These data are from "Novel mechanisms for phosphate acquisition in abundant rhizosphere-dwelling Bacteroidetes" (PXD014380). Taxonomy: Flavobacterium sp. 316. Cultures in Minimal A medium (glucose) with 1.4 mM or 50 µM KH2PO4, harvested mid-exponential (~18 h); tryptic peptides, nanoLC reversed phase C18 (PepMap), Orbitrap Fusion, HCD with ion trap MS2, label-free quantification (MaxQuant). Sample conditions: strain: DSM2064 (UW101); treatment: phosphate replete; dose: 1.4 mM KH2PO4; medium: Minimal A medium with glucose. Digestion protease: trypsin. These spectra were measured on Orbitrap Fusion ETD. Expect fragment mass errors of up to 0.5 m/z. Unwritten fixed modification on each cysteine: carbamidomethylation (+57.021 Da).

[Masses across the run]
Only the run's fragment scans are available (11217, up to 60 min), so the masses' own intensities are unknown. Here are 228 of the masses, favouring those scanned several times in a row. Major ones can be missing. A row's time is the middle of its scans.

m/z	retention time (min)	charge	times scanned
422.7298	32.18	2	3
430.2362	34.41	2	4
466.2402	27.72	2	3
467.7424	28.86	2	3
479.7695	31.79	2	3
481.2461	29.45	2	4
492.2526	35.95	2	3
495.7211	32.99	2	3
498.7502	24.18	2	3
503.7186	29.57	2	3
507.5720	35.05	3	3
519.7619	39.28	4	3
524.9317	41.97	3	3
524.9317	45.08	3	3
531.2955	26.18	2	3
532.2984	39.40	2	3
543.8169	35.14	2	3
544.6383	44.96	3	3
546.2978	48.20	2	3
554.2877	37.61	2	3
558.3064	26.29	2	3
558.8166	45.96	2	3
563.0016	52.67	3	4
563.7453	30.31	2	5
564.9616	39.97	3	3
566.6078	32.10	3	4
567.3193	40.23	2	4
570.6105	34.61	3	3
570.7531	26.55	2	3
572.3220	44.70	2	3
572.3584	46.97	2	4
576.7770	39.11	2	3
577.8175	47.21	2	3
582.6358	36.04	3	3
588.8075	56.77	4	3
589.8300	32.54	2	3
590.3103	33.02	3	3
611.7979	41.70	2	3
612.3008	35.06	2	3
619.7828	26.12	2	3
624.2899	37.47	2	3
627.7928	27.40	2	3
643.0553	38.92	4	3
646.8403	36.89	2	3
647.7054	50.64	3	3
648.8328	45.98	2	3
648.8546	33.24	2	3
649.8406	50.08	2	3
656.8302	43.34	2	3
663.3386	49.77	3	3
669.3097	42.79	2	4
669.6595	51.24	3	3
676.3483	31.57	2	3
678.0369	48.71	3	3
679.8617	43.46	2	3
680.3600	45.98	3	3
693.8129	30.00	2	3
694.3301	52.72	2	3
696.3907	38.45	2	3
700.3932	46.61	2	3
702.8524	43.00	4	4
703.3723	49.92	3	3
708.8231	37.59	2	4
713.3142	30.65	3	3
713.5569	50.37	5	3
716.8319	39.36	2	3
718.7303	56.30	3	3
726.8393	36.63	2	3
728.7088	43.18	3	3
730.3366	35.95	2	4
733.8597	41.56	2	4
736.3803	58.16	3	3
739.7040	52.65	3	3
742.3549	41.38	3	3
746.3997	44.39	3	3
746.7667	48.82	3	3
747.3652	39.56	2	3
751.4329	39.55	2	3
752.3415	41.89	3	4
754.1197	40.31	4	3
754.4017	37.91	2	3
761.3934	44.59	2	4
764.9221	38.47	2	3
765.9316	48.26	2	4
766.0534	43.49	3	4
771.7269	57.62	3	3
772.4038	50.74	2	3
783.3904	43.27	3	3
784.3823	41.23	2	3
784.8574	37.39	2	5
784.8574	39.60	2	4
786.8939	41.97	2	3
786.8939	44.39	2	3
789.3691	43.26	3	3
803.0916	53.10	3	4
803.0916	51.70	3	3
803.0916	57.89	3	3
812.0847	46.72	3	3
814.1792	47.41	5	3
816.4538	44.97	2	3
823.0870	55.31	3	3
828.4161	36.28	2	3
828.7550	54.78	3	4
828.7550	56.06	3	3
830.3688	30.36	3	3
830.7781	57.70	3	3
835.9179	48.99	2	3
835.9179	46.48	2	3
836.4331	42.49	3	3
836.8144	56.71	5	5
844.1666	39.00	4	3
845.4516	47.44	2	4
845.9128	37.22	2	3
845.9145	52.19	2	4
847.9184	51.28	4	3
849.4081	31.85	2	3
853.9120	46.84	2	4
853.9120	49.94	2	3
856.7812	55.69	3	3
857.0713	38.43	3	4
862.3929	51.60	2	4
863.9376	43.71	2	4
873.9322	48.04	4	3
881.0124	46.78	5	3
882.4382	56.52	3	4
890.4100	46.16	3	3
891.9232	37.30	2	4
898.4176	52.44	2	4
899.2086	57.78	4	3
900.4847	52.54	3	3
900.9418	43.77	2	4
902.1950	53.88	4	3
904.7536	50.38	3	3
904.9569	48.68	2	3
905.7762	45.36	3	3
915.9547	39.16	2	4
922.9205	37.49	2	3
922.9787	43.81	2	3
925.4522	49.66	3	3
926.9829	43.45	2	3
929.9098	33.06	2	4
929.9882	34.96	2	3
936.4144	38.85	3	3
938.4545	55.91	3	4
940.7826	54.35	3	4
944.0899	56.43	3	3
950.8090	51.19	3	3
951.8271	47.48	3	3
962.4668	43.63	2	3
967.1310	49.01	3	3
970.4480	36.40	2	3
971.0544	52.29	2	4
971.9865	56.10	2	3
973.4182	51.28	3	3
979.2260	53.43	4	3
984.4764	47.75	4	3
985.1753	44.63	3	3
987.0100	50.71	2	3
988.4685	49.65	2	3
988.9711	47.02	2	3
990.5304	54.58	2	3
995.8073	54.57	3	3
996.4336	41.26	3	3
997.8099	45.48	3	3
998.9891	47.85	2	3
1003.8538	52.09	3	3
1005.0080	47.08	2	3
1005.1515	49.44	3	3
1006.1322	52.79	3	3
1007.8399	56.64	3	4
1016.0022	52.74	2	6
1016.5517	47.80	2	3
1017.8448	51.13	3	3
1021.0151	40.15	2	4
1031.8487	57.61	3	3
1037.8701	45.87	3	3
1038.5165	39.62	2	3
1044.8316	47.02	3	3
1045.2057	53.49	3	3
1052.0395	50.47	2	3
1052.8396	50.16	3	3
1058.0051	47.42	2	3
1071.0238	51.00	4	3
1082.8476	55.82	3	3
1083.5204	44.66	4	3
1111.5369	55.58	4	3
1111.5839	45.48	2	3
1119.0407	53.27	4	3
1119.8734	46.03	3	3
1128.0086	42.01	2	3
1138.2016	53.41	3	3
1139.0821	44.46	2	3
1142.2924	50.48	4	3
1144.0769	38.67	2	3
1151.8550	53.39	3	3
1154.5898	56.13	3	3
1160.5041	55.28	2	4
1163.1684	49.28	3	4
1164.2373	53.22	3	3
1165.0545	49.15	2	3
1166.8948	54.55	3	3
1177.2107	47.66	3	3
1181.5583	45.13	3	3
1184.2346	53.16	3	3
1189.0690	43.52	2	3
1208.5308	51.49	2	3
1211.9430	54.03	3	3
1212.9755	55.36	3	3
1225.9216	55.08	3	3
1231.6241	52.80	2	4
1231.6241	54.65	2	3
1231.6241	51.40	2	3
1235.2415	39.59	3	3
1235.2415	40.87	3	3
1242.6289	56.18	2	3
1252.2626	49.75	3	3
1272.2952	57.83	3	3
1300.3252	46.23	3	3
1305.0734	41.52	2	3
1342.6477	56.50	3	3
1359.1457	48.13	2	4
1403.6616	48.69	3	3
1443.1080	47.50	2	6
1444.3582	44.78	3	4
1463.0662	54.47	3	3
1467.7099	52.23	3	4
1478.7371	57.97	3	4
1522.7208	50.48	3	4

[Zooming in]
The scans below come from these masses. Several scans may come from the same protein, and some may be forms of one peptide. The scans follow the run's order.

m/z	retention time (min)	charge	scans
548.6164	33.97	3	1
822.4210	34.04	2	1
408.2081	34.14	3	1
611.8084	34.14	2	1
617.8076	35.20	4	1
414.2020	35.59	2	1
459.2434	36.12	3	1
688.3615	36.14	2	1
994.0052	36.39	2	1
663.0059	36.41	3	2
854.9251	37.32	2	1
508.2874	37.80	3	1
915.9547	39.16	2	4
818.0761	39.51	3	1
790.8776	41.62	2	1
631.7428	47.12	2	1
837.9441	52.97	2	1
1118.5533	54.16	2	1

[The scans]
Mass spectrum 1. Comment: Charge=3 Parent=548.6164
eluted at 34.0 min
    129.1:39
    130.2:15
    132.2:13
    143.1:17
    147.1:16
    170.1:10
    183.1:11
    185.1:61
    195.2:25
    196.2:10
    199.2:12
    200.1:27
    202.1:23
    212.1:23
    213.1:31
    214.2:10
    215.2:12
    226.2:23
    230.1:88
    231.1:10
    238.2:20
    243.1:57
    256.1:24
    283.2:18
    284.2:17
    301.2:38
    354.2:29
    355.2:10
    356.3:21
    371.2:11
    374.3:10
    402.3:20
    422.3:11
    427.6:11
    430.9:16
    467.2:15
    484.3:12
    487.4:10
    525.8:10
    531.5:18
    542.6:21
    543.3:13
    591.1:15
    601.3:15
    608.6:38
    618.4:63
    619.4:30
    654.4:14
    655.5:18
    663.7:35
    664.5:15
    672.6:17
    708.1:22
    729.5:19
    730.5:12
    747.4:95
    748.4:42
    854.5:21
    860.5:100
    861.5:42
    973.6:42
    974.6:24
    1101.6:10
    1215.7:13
Peak labels: 147.1 [y1 +K], 402.3 [y3 +RV], 531.5 [y4 +E], 618.4 [y5 +S], 747.4 [y6 +E], 374.3 [y6^2], 860.5 [y7 +L], 430.9 [y7^2], 973.6 [y8 +L], 487.4 [y8^2], 1101.6 [y9 +Q], 1215.7 [y10 +N], 608.6 [y10^2], 672.6 [y11^2 +Q], 708.1 [y12^2 +A], 230.1 [b2 +DN], 301.2 [b3 +A], 129.1 [y1-H2O], 601.3 [y5-NH3], 212.1 [b2-H2O], 213.1 [b2-NH3], 283.2 [b3-H2O], 202.1 [a2], 619.4 [y5 13C], 748.4 [y6 13C], 861.5 [y7 13C], 974.6 [y8 13C]
Suggested sequence: DNAQNQLLESERVK
Confidence in the match: 99%
Close rivals: -

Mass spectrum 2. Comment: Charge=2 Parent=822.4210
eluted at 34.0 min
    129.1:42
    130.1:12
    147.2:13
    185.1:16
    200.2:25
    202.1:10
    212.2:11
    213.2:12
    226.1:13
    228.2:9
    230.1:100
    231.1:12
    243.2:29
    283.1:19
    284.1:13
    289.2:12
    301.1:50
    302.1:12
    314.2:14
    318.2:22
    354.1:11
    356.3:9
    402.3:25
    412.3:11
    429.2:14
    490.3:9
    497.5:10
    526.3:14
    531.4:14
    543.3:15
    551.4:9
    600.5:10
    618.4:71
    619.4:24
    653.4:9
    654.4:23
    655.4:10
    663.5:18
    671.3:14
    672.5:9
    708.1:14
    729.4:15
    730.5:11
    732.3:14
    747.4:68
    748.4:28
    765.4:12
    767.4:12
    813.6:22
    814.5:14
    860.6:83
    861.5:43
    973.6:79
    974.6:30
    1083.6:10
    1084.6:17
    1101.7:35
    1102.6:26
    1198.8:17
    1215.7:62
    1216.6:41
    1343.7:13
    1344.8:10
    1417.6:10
The same neutral mass as scan 1, at another charge and at about the same time. Shared peaks include that scan's y4, y5, y6, y7, y8, y9, y10 and y12^2.
Peak labels: 147.2 [y1 +K], 402.3 [y3 +RV], 531.4 [y4 +E], 618.4 [y5 +S], 747.4 [y6 +E], 860.6 [y7 +L], 973.6 [y8 +L], 1101.7 [y9 +Q], 551.4 [y9^2], 1215.7 [y10 +N], 1343.7 [y11 +Q], 708.1 [y12^2 +A], 230.1 [b2 +DN], 301.1 [b3 +A], 429.2 [b4 +Q], 543.3 [b5 +N], 671.3 [b6 +Q], 129.1 [y1-H2O], 228.2 [y2-H2O], 1083.6 [y9-H2O], 1084.6 [y9-NH3], 212.2 [b2-H2O], 213.2 [b2-NH3], 283.1 [b3-H2O], 412.3 [b4-NH3], 526.3 [b5-NH3], 653.4 [b6-H2O], 767.4 [b7-NH3], 202.1 [a2], 813.6 [precursor-H2O^2], 619.4 [y5 13C], 748.4 [y6 13C], 861.5 [y7 13C], 974.6 [y8 13C], 1102.6 [y9 13C], 1216.6 [y10 13C], 1344.8 [y11 13C]
Suggested sequence: DNAQNQLLESERVK
Confidence in the match: 99%
Close rivals: -

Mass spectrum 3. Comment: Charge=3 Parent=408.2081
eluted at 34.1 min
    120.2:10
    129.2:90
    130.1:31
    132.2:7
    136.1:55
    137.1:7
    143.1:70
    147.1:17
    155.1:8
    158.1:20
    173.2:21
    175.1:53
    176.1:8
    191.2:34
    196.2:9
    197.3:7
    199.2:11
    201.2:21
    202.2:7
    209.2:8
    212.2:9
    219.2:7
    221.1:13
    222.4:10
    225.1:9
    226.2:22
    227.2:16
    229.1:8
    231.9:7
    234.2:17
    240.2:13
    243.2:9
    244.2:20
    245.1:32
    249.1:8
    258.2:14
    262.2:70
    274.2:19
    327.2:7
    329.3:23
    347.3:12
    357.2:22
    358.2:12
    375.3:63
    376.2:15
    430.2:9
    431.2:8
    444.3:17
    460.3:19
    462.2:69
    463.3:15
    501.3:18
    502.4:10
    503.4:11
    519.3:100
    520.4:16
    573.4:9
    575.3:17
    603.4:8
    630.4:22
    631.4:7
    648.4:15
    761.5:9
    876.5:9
Peak labels: 175.1 [y1 +R], 262.2 [y2 +S], 375.3 [y3 +L], 519.3 [y5 +GS], 648.4 [y6 +E], 761.5 [y7 +I], 876.5 [y8 +D], 219.2 [b2 +SM], 347.3 [b3 +K], 575.3 [b5 +DI], 158.1 [y1-NH3], 244.2 [y2-H2O], 245.1 [y2-NH3], 357.2 [y3-H2O], 444.3 [y4-H2O], 501.3 [y5-H2O], 630.4 [y6-H2O], 191.2 [a2], 462.2 [b4 or y4], 376.2 [y3 13C], 520.4 [y5 13C], 631.4 [y6-H2O 13C]
Suggested sequence: SMKDIEGSLSR
Confidence in the match: 99%
Close rivals: -

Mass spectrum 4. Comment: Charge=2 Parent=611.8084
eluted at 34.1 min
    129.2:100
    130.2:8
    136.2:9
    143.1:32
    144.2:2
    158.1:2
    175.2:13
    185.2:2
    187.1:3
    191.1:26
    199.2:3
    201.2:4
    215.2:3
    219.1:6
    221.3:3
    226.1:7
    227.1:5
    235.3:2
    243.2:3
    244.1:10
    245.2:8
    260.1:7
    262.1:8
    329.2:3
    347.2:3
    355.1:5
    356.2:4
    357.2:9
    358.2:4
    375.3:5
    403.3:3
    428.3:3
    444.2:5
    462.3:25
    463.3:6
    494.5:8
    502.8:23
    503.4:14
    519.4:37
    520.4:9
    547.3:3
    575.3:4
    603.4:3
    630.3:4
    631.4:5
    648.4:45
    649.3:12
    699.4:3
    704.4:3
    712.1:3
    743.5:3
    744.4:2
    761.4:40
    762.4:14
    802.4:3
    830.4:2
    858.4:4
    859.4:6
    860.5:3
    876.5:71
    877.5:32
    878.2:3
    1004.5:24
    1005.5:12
The same neutral mass as scan 3, at another charge and at about the same time. Shared peaks include that scan's b5, y1, y2, y3, y5, y6, y7 and y8.
Peak labels: 175.2 [y1 +R], 262.1 [y2 +S], 375.3 [y3 +L], 519.4 [y5 +GS], 648.4 [y6 +E], 761.4 [y7 +I], 876.5 [y8 +D], 1004.5 [y9 +K], 502.8 [y9^2], 219.1 [b2 +SM], 347.2 [b3 +K], 575.3 [b5 +DI], 704.4 [b6 +E], 158.1 [y1-NH3], 244.1 [y2-H2O], 357.2 [y3-H2O], 630.3 [y6-H2O], 631.4 [y6-NH3], 858.4 [y8-H2O], 859.4 [y8-NH3], 201.2 [b2-H2O], 329.2 [b3-H2O], 830.4 [b8-H2O], 191.1 [a2], 547.3 [a5], 462.3 [b4 or y4], 520.4 [y5 13C], 649.3 [y6 13C], 762.4 [y7 13C], 860.5 [y8-NH3 13C], 877.5 [y8 13C], 1005.5 [y9 13C]
Suggested sequence: SMKDIEGSLSR
Confidence in the match: 99%
Close rivals: -

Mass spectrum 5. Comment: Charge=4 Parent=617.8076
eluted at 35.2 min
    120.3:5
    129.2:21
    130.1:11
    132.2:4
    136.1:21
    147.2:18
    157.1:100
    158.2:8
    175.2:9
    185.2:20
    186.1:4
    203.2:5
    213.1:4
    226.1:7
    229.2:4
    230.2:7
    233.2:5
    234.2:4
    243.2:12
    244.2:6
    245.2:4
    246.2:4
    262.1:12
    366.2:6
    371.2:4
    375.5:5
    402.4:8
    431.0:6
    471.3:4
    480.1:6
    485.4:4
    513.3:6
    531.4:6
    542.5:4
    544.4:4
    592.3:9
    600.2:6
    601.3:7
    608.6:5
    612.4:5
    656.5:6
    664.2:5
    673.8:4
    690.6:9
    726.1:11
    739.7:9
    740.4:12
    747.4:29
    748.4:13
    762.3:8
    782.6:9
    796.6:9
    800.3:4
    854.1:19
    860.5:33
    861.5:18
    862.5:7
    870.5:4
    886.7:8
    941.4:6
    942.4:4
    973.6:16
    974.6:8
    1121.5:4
Compared with scan 2, this peptide measures about 824.37 Da heavier. Recurring here: that scan's y1, y3, y4, y6, y7 and y8.
Peak labels: 147.2 [y1 +K], 402.4 [y3 +RV], 531.4 [y4 +E], 747.4 [y6 +ES], 860.5 [y7 +L], 431.0 [y7^2], 973.6 [y8 +L], 886.7 [y15^2], 185.2 [b2 +AI], 129.2 [y1-H2O], 229.2 [y2-NH3], 739.7 [b13-H2O^2], 157.1 [a2], 136.1 [imm(Y)], 974.6 [y8 13C]
Suggested sequence: AISDYM[Oxidation]KDNAQNQLLESERVK
Confidence in the match: 99%
Close rivals: -

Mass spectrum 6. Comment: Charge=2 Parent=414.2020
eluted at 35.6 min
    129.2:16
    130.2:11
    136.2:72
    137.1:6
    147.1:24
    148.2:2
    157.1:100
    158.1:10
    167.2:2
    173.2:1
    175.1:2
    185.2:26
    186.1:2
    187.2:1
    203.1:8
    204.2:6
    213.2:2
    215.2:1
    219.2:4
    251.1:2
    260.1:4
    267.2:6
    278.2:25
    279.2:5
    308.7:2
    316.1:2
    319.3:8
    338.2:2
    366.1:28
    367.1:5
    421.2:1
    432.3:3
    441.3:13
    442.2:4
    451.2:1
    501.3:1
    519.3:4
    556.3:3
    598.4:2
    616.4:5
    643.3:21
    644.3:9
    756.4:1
Peak labels: 147.1 [y1 +K], 278.2 [y2 +M], 441.3 [y3 +Y], 556.3 [y4 +D], 643.3 [y5 +S], 185.2 [b2 +AI], 129.2 [y1-H2O], 260.1 [y2-H2O], 157.1 [a2], 136.2 [imm(Y)], 442.2 [y3 13C], 644.3 [y5 13C]
Suggested sequence: AISDYMK
Confidence in the match: 99%
Close rivals: -

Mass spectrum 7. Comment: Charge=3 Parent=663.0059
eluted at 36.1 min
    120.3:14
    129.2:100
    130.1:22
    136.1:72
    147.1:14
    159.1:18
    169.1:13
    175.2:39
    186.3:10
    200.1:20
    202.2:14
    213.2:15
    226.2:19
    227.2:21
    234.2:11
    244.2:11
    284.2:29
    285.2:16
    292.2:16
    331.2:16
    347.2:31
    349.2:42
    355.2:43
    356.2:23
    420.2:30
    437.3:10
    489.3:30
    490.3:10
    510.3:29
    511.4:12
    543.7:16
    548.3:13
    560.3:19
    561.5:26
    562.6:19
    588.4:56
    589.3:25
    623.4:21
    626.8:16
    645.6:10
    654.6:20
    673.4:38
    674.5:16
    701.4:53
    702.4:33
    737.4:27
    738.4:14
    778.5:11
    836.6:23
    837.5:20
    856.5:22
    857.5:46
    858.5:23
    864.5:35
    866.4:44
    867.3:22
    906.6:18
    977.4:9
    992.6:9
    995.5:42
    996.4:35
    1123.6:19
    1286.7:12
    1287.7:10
Peak labels: none
Suggested sequence: unidentified

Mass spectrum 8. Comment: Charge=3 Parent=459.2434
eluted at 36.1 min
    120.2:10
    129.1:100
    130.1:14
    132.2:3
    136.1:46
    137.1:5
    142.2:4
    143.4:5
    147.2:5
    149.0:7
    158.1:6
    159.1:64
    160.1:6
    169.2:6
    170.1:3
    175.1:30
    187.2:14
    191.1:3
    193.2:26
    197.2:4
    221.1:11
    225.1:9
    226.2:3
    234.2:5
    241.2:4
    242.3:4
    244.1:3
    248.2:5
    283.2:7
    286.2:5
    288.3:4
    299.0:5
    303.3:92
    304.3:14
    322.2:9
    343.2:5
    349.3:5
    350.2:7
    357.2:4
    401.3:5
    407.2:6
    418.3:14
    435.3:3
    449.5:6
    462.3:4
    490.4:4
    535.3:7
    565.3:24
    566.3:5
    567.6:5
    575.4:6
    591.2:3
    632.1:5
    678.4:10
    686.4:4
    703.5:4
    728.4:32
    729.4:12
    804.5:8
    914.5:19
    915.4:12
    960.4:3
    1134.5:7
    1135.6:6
Peak labels: 175.1 [y1 +R], 303.3 [y2 +K], 418.3 [y3 +D], 565.3 [y4 +F], 283.2 [y4^2], 728.4 [y5 +Y], 914.5 [y6 +W], 1134.5 [y8 +GY], 632.1 [y9^2 +K], 462.3 [b4], 158.1 [y1-NH3], 286.2 [y2-NH3], 225.1 [b2-NH3], 120.2 [imm(F)], 136.1 [imm(Y)], 159.1 [imm(W)], 566.3 [y4 13C], 729.4 [y5 13C], 915.4 [y6 13C], 1135.6 [y8 13C]
Suggested sequence: IKGYWYFDKR
Confidence in the match: 99%
Close rivals: -

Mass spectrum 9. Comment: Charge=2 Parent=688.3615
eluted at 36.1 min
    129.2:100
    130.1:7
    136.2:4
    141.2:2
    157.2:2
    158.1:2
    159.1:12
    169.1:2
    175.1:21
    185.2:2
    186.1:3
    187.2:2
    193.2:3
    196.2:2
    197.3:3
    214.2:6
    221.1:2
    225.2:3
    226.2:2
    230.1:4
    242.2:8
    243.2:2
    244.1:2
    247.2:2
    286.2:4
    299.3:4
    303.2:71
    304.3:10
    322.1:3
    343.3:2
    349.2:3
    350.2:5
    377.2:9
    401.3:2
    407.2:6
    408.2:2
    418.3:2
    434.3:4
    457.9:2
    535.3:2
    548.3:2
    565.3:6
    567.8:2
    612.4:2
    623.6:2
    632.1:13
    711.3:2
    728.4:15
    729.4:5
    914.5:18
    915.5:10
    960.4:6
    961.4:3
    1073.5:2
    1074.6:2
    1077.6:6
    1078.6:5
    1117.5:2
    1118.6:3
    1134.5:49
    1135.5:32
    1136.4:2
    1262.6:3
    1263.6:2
Same neutral mass as scan 8, at another charge and at about the same time. Shared peaks include scan 8's y1, y2, y3, y4, y5, y6, y8 and y9^2.
Peak labels: 175.1 [y1 +R], 303.2 [y2 +K], 418.3 [y3 +D], 565.3 [y4 +F], 728.4 [y5 +Y], 914.5 [y6 +W], 457.9 [y6^2], 1077.6 [y7 +Y], 1134.5 [y8 +G], 567.8 [y8^2], 1262.6 [y9 +K], 632.1 [y9^2], 242.2 [b2 +IK], 299.3 [b3 +G], 1073.5 [b8], 157.2 [y1-H2O], 158.1 [y1-NH3], 286.2 [y2-NH3], 548.3 [y4-NH3], 1117.5 [y8-NH3], 225.2 [b2-NH3], 214.2 [a2], 434.3 [a4], 136.2 [imm(Y)], 159.1 [imm(W)], 729.4 [y5 13C], 915.5 [y6 13C], 1074.6 [b8 13C], 1078.6 [y7 13C], 1135.5 [y8 13C], 1263.6 [y9 13C]
Suggested sequence: IKGYWYFDKR
Confidence in the match: 99%
Close rivals: -

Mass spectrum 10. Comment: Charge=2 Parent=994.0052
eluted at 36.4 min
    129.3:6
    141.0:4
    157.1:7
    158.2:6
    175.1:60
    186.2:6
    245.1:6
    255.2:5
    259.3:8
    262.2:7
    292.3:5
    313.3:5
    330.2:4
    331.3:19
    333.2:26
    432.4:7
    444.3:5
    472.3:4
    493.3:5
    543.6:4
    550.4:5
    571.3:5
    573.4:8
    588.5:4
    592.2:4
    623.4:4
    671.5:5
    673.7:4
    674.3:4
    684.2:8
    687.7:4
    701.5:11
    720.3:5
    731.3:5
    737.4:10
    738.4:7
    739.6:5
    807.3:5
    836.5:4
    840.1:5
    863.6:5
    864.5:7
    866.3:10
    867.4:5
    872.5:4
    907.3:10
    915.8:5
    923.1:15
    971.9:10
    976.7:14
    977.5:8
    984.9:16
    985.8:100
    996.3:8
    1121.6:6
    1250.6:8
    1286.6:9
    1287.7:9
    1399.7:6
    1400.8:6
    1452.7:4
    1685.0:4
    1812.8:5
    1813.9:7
Peak labels: none
Suggested sequence: no confident match

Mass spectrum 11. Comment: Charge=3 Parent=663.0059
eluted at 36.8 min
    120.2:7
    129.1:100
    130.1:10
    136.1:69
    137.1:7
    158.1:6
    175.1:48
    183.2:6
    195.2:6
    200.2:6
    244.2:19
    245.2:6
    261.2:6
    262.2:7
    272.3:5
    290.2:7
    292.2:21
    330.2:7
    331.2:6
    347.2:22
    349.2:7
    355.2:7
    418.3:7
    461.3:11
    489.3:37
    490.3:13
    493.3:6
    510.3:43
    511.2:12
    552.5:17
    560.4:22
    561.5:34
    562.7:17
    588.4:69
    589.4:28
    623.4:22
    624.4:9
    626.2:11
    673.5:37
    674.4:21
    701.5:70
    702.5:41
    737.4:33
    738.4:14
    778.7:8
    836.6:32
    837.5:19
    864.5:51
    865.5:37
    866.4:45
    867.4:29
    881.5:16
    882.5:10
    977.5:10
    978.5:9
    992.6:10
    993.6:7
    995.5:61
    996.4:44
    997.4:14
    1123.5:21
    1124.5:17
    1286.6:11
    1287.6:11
Peak labels: none
Suggested sequence: no confident match

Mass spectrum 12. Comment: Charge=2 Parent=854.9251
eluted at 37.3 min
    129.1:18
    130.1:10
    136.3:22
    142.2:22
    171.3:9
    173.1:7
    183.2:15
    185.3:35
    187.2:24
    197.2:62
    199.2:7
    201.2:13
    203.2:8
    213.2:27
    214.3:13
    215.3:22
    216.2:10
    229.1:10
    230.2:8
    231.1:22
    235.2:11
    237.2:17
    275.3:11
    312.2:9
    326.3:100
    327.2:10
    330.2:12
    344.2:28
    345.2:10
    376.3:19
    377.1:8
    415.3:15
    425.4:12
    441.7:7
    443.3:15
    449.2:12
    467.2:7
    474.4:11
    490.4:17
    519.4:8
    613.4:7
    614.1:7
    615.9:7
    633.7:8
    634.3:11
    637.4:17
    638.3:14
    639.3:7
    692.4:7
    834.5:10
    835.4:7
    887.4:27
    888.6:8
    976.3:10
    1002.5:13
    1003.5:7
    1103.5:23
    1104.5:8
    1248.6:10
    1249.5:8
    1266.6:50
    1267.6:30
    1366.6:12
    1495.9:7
Peak labels: 275.3 [y2 +KK], 376.3 [y3 +T], 490.4 [y4 +N], 637.4 [y5 +F], 887.4 [y7 +SY], 1002.5 [y8 +D], 1103.5 [y9 +T], 1266.6 [y10 +Y], 215.3 [b2 +IT], 344.2 [b3 +E], 443.3 [b4 +V], 129.1 [y1-H2O], 1248.6 [y10-H2O], 197.2 [b2-H2O], 326.3 [b3-H2O], 425.4 [b4-H2O], 187.2 [a2], 415.3 [a4], 136.3 [imm(Y)], 888.6 [y7 13C], 1003.5 [y8 13C], 1104.5 [y9 13C], 1267.6 [y10 13C]
Suggested sequence: ITEVYTDSYFNTKK
Confidence in the match: 99%
Close rivals: -

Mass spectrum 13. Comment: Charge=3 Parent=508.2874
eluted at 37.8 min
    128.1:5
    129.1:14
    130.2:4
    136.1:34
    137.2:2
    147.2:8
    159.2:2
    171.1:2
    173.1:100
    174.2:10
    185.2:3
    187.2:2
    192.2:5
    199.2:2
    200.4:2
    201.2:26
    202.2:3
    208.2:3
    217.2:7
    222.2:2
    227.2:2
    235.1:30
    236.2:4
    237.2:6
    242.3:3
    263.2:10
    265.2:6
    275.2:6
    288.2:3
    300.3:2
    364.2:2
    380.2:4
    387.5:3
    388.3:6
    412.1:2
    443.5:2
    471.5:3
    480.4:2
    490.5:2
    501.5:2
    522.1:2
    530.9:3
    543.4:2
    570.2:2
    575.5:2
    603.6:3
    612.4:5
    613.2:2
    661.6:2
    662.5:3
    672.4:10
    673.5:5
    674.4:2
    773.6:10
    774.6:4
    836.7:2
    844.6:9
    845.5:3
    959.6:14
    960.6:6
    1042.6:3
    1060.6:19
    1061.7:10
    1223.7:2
Peak labels: none
Suggested sequence: none found

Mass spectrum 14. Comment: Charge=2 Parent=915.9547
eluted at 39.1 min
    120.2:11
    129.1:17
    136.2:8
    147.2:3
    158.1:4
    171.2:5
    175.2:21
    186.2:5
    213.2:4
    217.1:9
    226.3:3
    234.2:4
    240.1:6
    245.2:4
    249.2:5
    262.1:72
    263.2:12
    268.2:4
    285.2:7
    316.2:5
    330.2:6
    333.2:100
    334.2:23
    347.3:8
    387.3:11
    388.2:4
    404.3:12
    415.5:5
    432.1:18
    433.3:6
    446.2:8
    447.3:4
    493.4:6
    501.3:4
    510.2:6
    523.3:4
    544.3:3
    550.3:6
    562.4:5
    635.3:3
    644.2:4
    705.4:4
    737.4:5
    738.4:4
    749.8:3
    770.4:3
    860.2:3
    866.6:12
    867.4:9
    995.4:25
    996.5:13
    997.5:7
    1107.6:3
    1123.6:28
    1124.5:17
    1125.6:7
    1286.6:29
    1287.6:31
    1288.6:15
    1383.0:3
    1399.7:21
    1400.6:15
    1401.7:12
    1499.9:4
Peak labels: none
Suggested sequence: unassigned

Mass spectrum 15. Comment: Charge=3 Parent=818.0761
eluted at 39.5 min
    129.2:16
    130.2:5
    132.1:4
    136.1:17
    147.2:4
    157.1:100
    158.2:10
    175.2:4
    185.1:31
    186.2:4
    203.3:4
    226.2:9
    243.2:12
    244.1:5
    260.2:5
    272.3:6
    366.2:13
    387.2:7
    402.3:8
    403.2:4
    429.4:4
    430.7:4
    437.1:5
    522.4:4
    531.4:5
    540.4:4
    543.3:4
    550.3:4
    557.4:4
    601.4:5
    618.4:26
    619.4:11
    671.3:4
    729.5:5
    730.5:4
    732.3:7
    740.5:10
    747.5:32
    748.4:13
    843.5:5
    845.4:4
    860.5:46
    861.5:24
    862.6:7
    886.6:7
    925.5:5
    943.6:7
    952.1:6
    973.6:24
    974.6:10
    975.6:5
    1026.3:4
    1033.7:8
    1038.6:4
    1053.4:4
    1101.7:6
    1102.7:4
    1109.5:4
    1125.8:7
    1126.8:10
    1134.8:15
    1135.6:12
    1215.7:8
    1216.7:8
Against scan 5, the neutral mass is about 15.99 Da lighter. The peaks in common include that scan's b2, y1, y3, y4, y6, y7, y8 and y15^2.
Peak labels: 147.2 [y1 +K], 402.3 [y3 +RV], 531.4 [y4 +E], 618.4 [y5 +S], 747.5 [y6 +E], 860.5 [y7 +L], 973.6 [y8 +L], 1101.7 [y9 +Q], 1215.7 [y10 +N], 886.6 [y15^2], 952.1 [y16^2 +M], 1033.7 [y17^2 +Y], 1134.8 [y19^2 +SD], 185.1 [b2 +AI], 272.3 [b3 +S], 387.2 [b4 +D], 550.3 [b5 +Y], 1038.6 [b9], 1109.5 [b10 +A], 740.5 [b13^2 +QNQ], 129.2 [y1-H2O], 601.4 [y5-NH3], 729.5 [y6-H2O], 843.5 [y7-NH3], 157.1 [a2], 136.1 [imm(Y)], 748.4 [y6 13C], 861.5 [y7 13C], 974.6 [y8 13C], 1102.7 [y9 13C], 1216.7 [y10 13C]
Suggested sequence: AISDYMKDNAQNQLLESERVK
Confidence in the match: 99%
Close rivals: -

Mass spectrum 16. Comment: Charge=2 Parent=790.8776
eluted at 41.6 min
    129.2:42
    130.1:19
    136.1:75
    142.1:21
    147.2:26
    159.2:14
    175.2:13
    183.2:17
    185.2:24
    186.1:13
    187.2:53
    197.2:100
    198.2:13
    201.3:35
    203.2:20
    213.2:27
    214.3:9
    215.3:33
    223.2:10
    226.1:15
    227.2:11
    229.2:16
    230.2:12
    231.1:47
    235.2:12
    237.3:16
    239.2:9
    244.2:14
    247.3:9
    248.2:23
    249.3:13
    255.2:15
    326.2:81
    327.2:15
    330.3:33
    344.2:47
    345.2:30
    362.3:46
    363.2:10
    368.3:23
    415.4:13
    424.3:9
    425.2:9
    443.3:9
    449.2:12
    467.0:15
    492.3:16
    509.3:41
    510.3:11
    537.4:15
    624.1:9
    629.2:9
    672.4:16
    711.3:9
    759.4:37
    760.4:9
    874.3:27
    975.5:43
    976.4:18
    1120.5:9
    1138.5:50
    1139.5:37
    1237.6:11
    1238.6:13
Against scan 12, the neutral mass is about 128.10 Da lighter. The peaks in common include that scan's b2, b3 and b4. Moved by the same mass: that scan's y2 to 147.2 (y1 here), y3 to 248.2 (y2 here), y4 to 362.3 (y3 here), y5 to 509.3 (y4 here), y7 to 759.4 (y6 here).
Peak labels: 147.2 [y1 +K], 248.2 [y2 +T], 362.3 [y3 +N], 509.3 [y4 +F], 672.4 [y5 +Y], 759.4 [y6 +S], 874.3 [y7 +D], 975.5 [y8 +T], 1138.5 [y9 +Y], 1237.6 [y10 +V], 215.3 [b2 +IT], 344.2 [b3 +E], 443.3 [b4 +V], 129.2 [y1-H2O], 492.3 [y4-NH3], 1120.5 [y9-H2O], 197.2 [b2-H2O], 326.2 [b3-H2O], 187.2 [a2], 415.4 [a4], 136.1 [imm(Y)], 363.2 [y3 13C], 510.3 [y4 13C], 760.4 [y6 13C], 976.4 [y8 13C], 1139.5 [y9 13C]
Suggested sequence: ITEVYTDSYFNTK
Confidence in the match: 99%
Close rivals: -

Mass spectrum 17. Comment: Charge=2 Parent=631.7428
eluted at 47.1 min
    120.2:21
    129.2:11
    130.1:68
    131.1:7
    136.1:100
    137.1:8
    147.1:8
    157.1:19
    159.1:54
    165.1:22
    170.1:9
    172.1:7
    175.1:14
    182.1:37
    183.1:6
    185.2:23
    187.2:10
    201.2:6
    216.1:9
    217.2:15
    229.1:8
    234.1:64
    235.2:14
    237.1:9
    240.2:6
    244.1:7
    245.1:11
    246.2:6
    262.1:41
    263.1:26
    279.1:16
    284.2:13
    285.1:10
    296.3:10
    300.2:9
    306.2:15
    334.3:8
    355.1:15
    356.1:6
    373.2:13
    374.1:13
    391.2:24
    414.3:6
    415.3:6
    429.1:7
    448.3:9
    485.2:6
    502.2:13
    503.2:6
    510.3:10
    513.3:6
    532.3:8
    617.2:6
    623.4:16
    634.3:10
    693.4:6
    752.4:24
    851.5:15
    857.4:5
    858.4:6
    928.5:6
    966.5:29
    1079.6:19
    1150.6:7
Peak labels: 182.1 [y1 +Y], 296.3 [y2 +N], 262.1 [b2 +NF], 391.2 [b3 +E], 634.3 [b5 +QD], 279.1 [y2-NH3], 244.1 [b2-H2O], 245.1 [b2-NH3], 373.2 [b3-H2O], 502.2 [b4-NH3], 617.2 [b5-NH3], 234.1 [a2], 120.2 [imm(F)], 136.1 [imm(Y)], 159.1 [imm(W)]
Suggested sequence: NFEQDM[Oxidation]WNY
Confidence in the match: 99%
Close rivals: -

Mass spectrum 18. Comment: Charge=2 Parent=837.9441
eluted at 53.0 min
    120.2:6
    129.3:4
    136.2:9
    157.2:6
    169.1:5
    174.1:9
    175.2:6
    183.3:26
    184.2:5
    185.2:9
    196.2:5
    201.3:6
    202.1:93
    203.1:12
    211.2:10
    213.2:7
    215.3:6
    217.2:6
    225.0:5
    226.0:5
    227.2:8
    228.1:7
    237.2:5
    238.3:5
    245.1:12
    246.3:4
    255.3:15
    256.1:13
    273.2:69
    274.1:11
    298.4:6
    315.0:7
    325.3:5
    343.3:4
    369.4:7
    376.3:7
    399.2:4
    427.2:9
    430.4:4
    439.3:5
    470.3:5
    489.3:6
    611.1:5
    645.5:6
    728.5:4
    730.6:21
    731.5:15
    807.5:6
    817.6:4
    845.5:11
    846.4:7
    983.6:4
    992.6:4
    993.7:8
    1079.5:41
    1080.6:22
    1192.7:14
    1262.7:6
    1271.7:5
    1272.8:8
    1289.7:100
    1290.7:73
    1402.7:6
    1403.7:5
Peak labels: 376.3 [y3 +NSR], 489.3 [y4 +L], 730.6 [y6 +QI], 845.5 [y7 +D], 992.6 [y8 +F], 1079.5 [y9 +S], 1192.7 [y10 +I], 1289.7 [y11 +P], 645.5 [y11^2], 1402.7 [y12 +L], 202.1 [b2 +NS], 273.2 [b3 +A], 157.2 [y1-H2O], 1272.8 [y11-NH3], 185.2 [b2-NH3], 255.3 [b3-H2O], 174.1 [a2], 245.1 [a3 or y2-NH3], 120.2 [imm(F)], 846.4 [y7 13C], 1080.6 [y9 13C], 1290.7 [y11 13C], 1403.7 [y12 13C]
Suggested sequence: NSALPISFDQILNSR
Confidence in the match: 99%
Close rivals: -

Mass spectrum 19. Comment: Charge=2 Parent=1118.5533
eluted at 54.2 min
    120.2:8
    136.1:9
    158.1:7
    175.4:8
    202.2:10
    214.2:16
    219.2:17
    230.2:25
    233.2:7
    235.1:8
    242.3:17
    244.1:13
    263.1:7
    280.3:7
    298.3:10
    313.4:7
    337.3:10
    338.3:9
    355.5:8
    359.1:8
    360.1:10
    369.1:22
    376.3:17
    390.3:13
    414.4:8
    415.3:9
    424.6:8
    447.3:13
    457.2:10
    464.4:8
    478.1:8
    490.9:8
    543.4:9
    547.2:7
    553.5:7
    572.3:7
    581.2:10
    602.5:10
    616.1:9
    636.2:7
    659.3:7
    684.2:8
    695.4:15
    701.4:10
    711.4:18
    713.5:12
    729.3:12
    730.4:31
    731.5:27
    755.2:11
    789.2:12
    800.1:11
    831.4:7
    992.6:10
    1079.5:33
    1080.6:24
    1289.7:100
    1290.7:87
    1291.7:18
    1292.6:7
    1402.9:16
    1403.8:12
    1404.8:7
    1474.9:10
Relative to scan 18, the neutral mass is about 561.22 Da heavier. Shared peaks include scan 18's y3, y6, y8, y9, y11 and y12.
Peak labels: 175.4 [y1 +R], 376.3 [y3 +NS], 602.5 [y5 +IL], 730.4 [y6 +Q], 992.6 [y8 +FD], 1079.5 [y9 +S], 1289.7 [y11 +PI], 1402.9 [y12 +L], 219.2 [b2 +AF], 158.1 [y1-NH3], 244.1 [y2-H2O], 359.1 [y3-NH3], 713.5 [y6-NH3], 659.3 [b6-NH3], 120.2 [imm(F)], 1080.6 [y9 13C], 1290.7 [y11 13C], 1403.8 [y12 13C]
Suggested sequence: AFNDNNSALPISFDQILNSR
Confidence in the match: 90%
Close rivals: -

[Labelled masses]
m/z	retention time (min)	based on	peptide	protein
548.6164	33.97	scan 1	DNAQNQLLESERVK	Gliding motility protein GldO (A0A1G5KDD9)
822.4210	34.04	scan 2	DNAQNQLLESERVK	Gliding motility protein GldO (A0A1G5KDD9)
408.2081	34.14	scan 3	SMKDIEGSLSR	Gliding motility protein GldO (A0A1G5KDD9)
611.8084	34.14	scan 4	SMKDIEGSLSR	Gliding motility protein GldO (A0A1G5KDD9)
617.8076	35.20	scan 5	AISDYM[Oxidation]KDNAQNQLLESERVK	Gliding motility protein GldO (A0A1G5KDD9)
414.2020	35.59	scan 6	AISDYMK	Gliding motility protein GldO (A0A1G5KDD9)
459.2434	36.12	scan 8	IKGYWYFDKR	Gliding motility protein GldO (A0A1G5KDD9)
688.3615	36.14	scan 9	IKGYWYFDKR	Gliding motility protein GldO (A0A1G5KDD9)
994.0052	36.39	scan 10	unlabelled	-
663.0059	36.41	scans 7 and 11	unlabelled	-
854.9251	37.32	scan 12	ITEVYTDSYFNTKK	Gliding motility protein GldO (A0A1G5KDD9)
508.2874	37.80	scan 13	unlabelled	-
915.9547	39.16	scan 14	unlabelled	-
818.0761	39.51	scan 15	AISDYMKDNAQNQLLESERVK	Gliding motility protein GldO (A0A1G5KDD9)
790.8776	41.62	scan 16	ITEVYTDSYFNTK	Gliding motility protein GldO (A0A1G5KDD9)
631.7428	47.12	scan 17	NFEQDM[Oxidation]WNY	Gliding motility protein GldO (A0A1G5KDD9)
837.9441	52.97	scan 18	NSALPISFDQILNSR	Gliding motility protein GldO (A0A1G5KDD9)
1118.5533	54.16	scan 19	AFNDNNSALPISFDQILNSR	Gliding motility protein GldO (A0A1G5KDD9)

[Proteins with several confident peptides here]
- Scans 1, 2, 3, 4, 5, 6, 8, 9, 12, 15, 16, 17, 18 and 19: 10 peptides of Gliding motility protein GldO (BB050_00766, A0A1G5KDD9, Flavobacterium anhuiense). These scans cover residues 109-133, 203-212, 260-279, 296-316 and 321-329 of its 329 residues.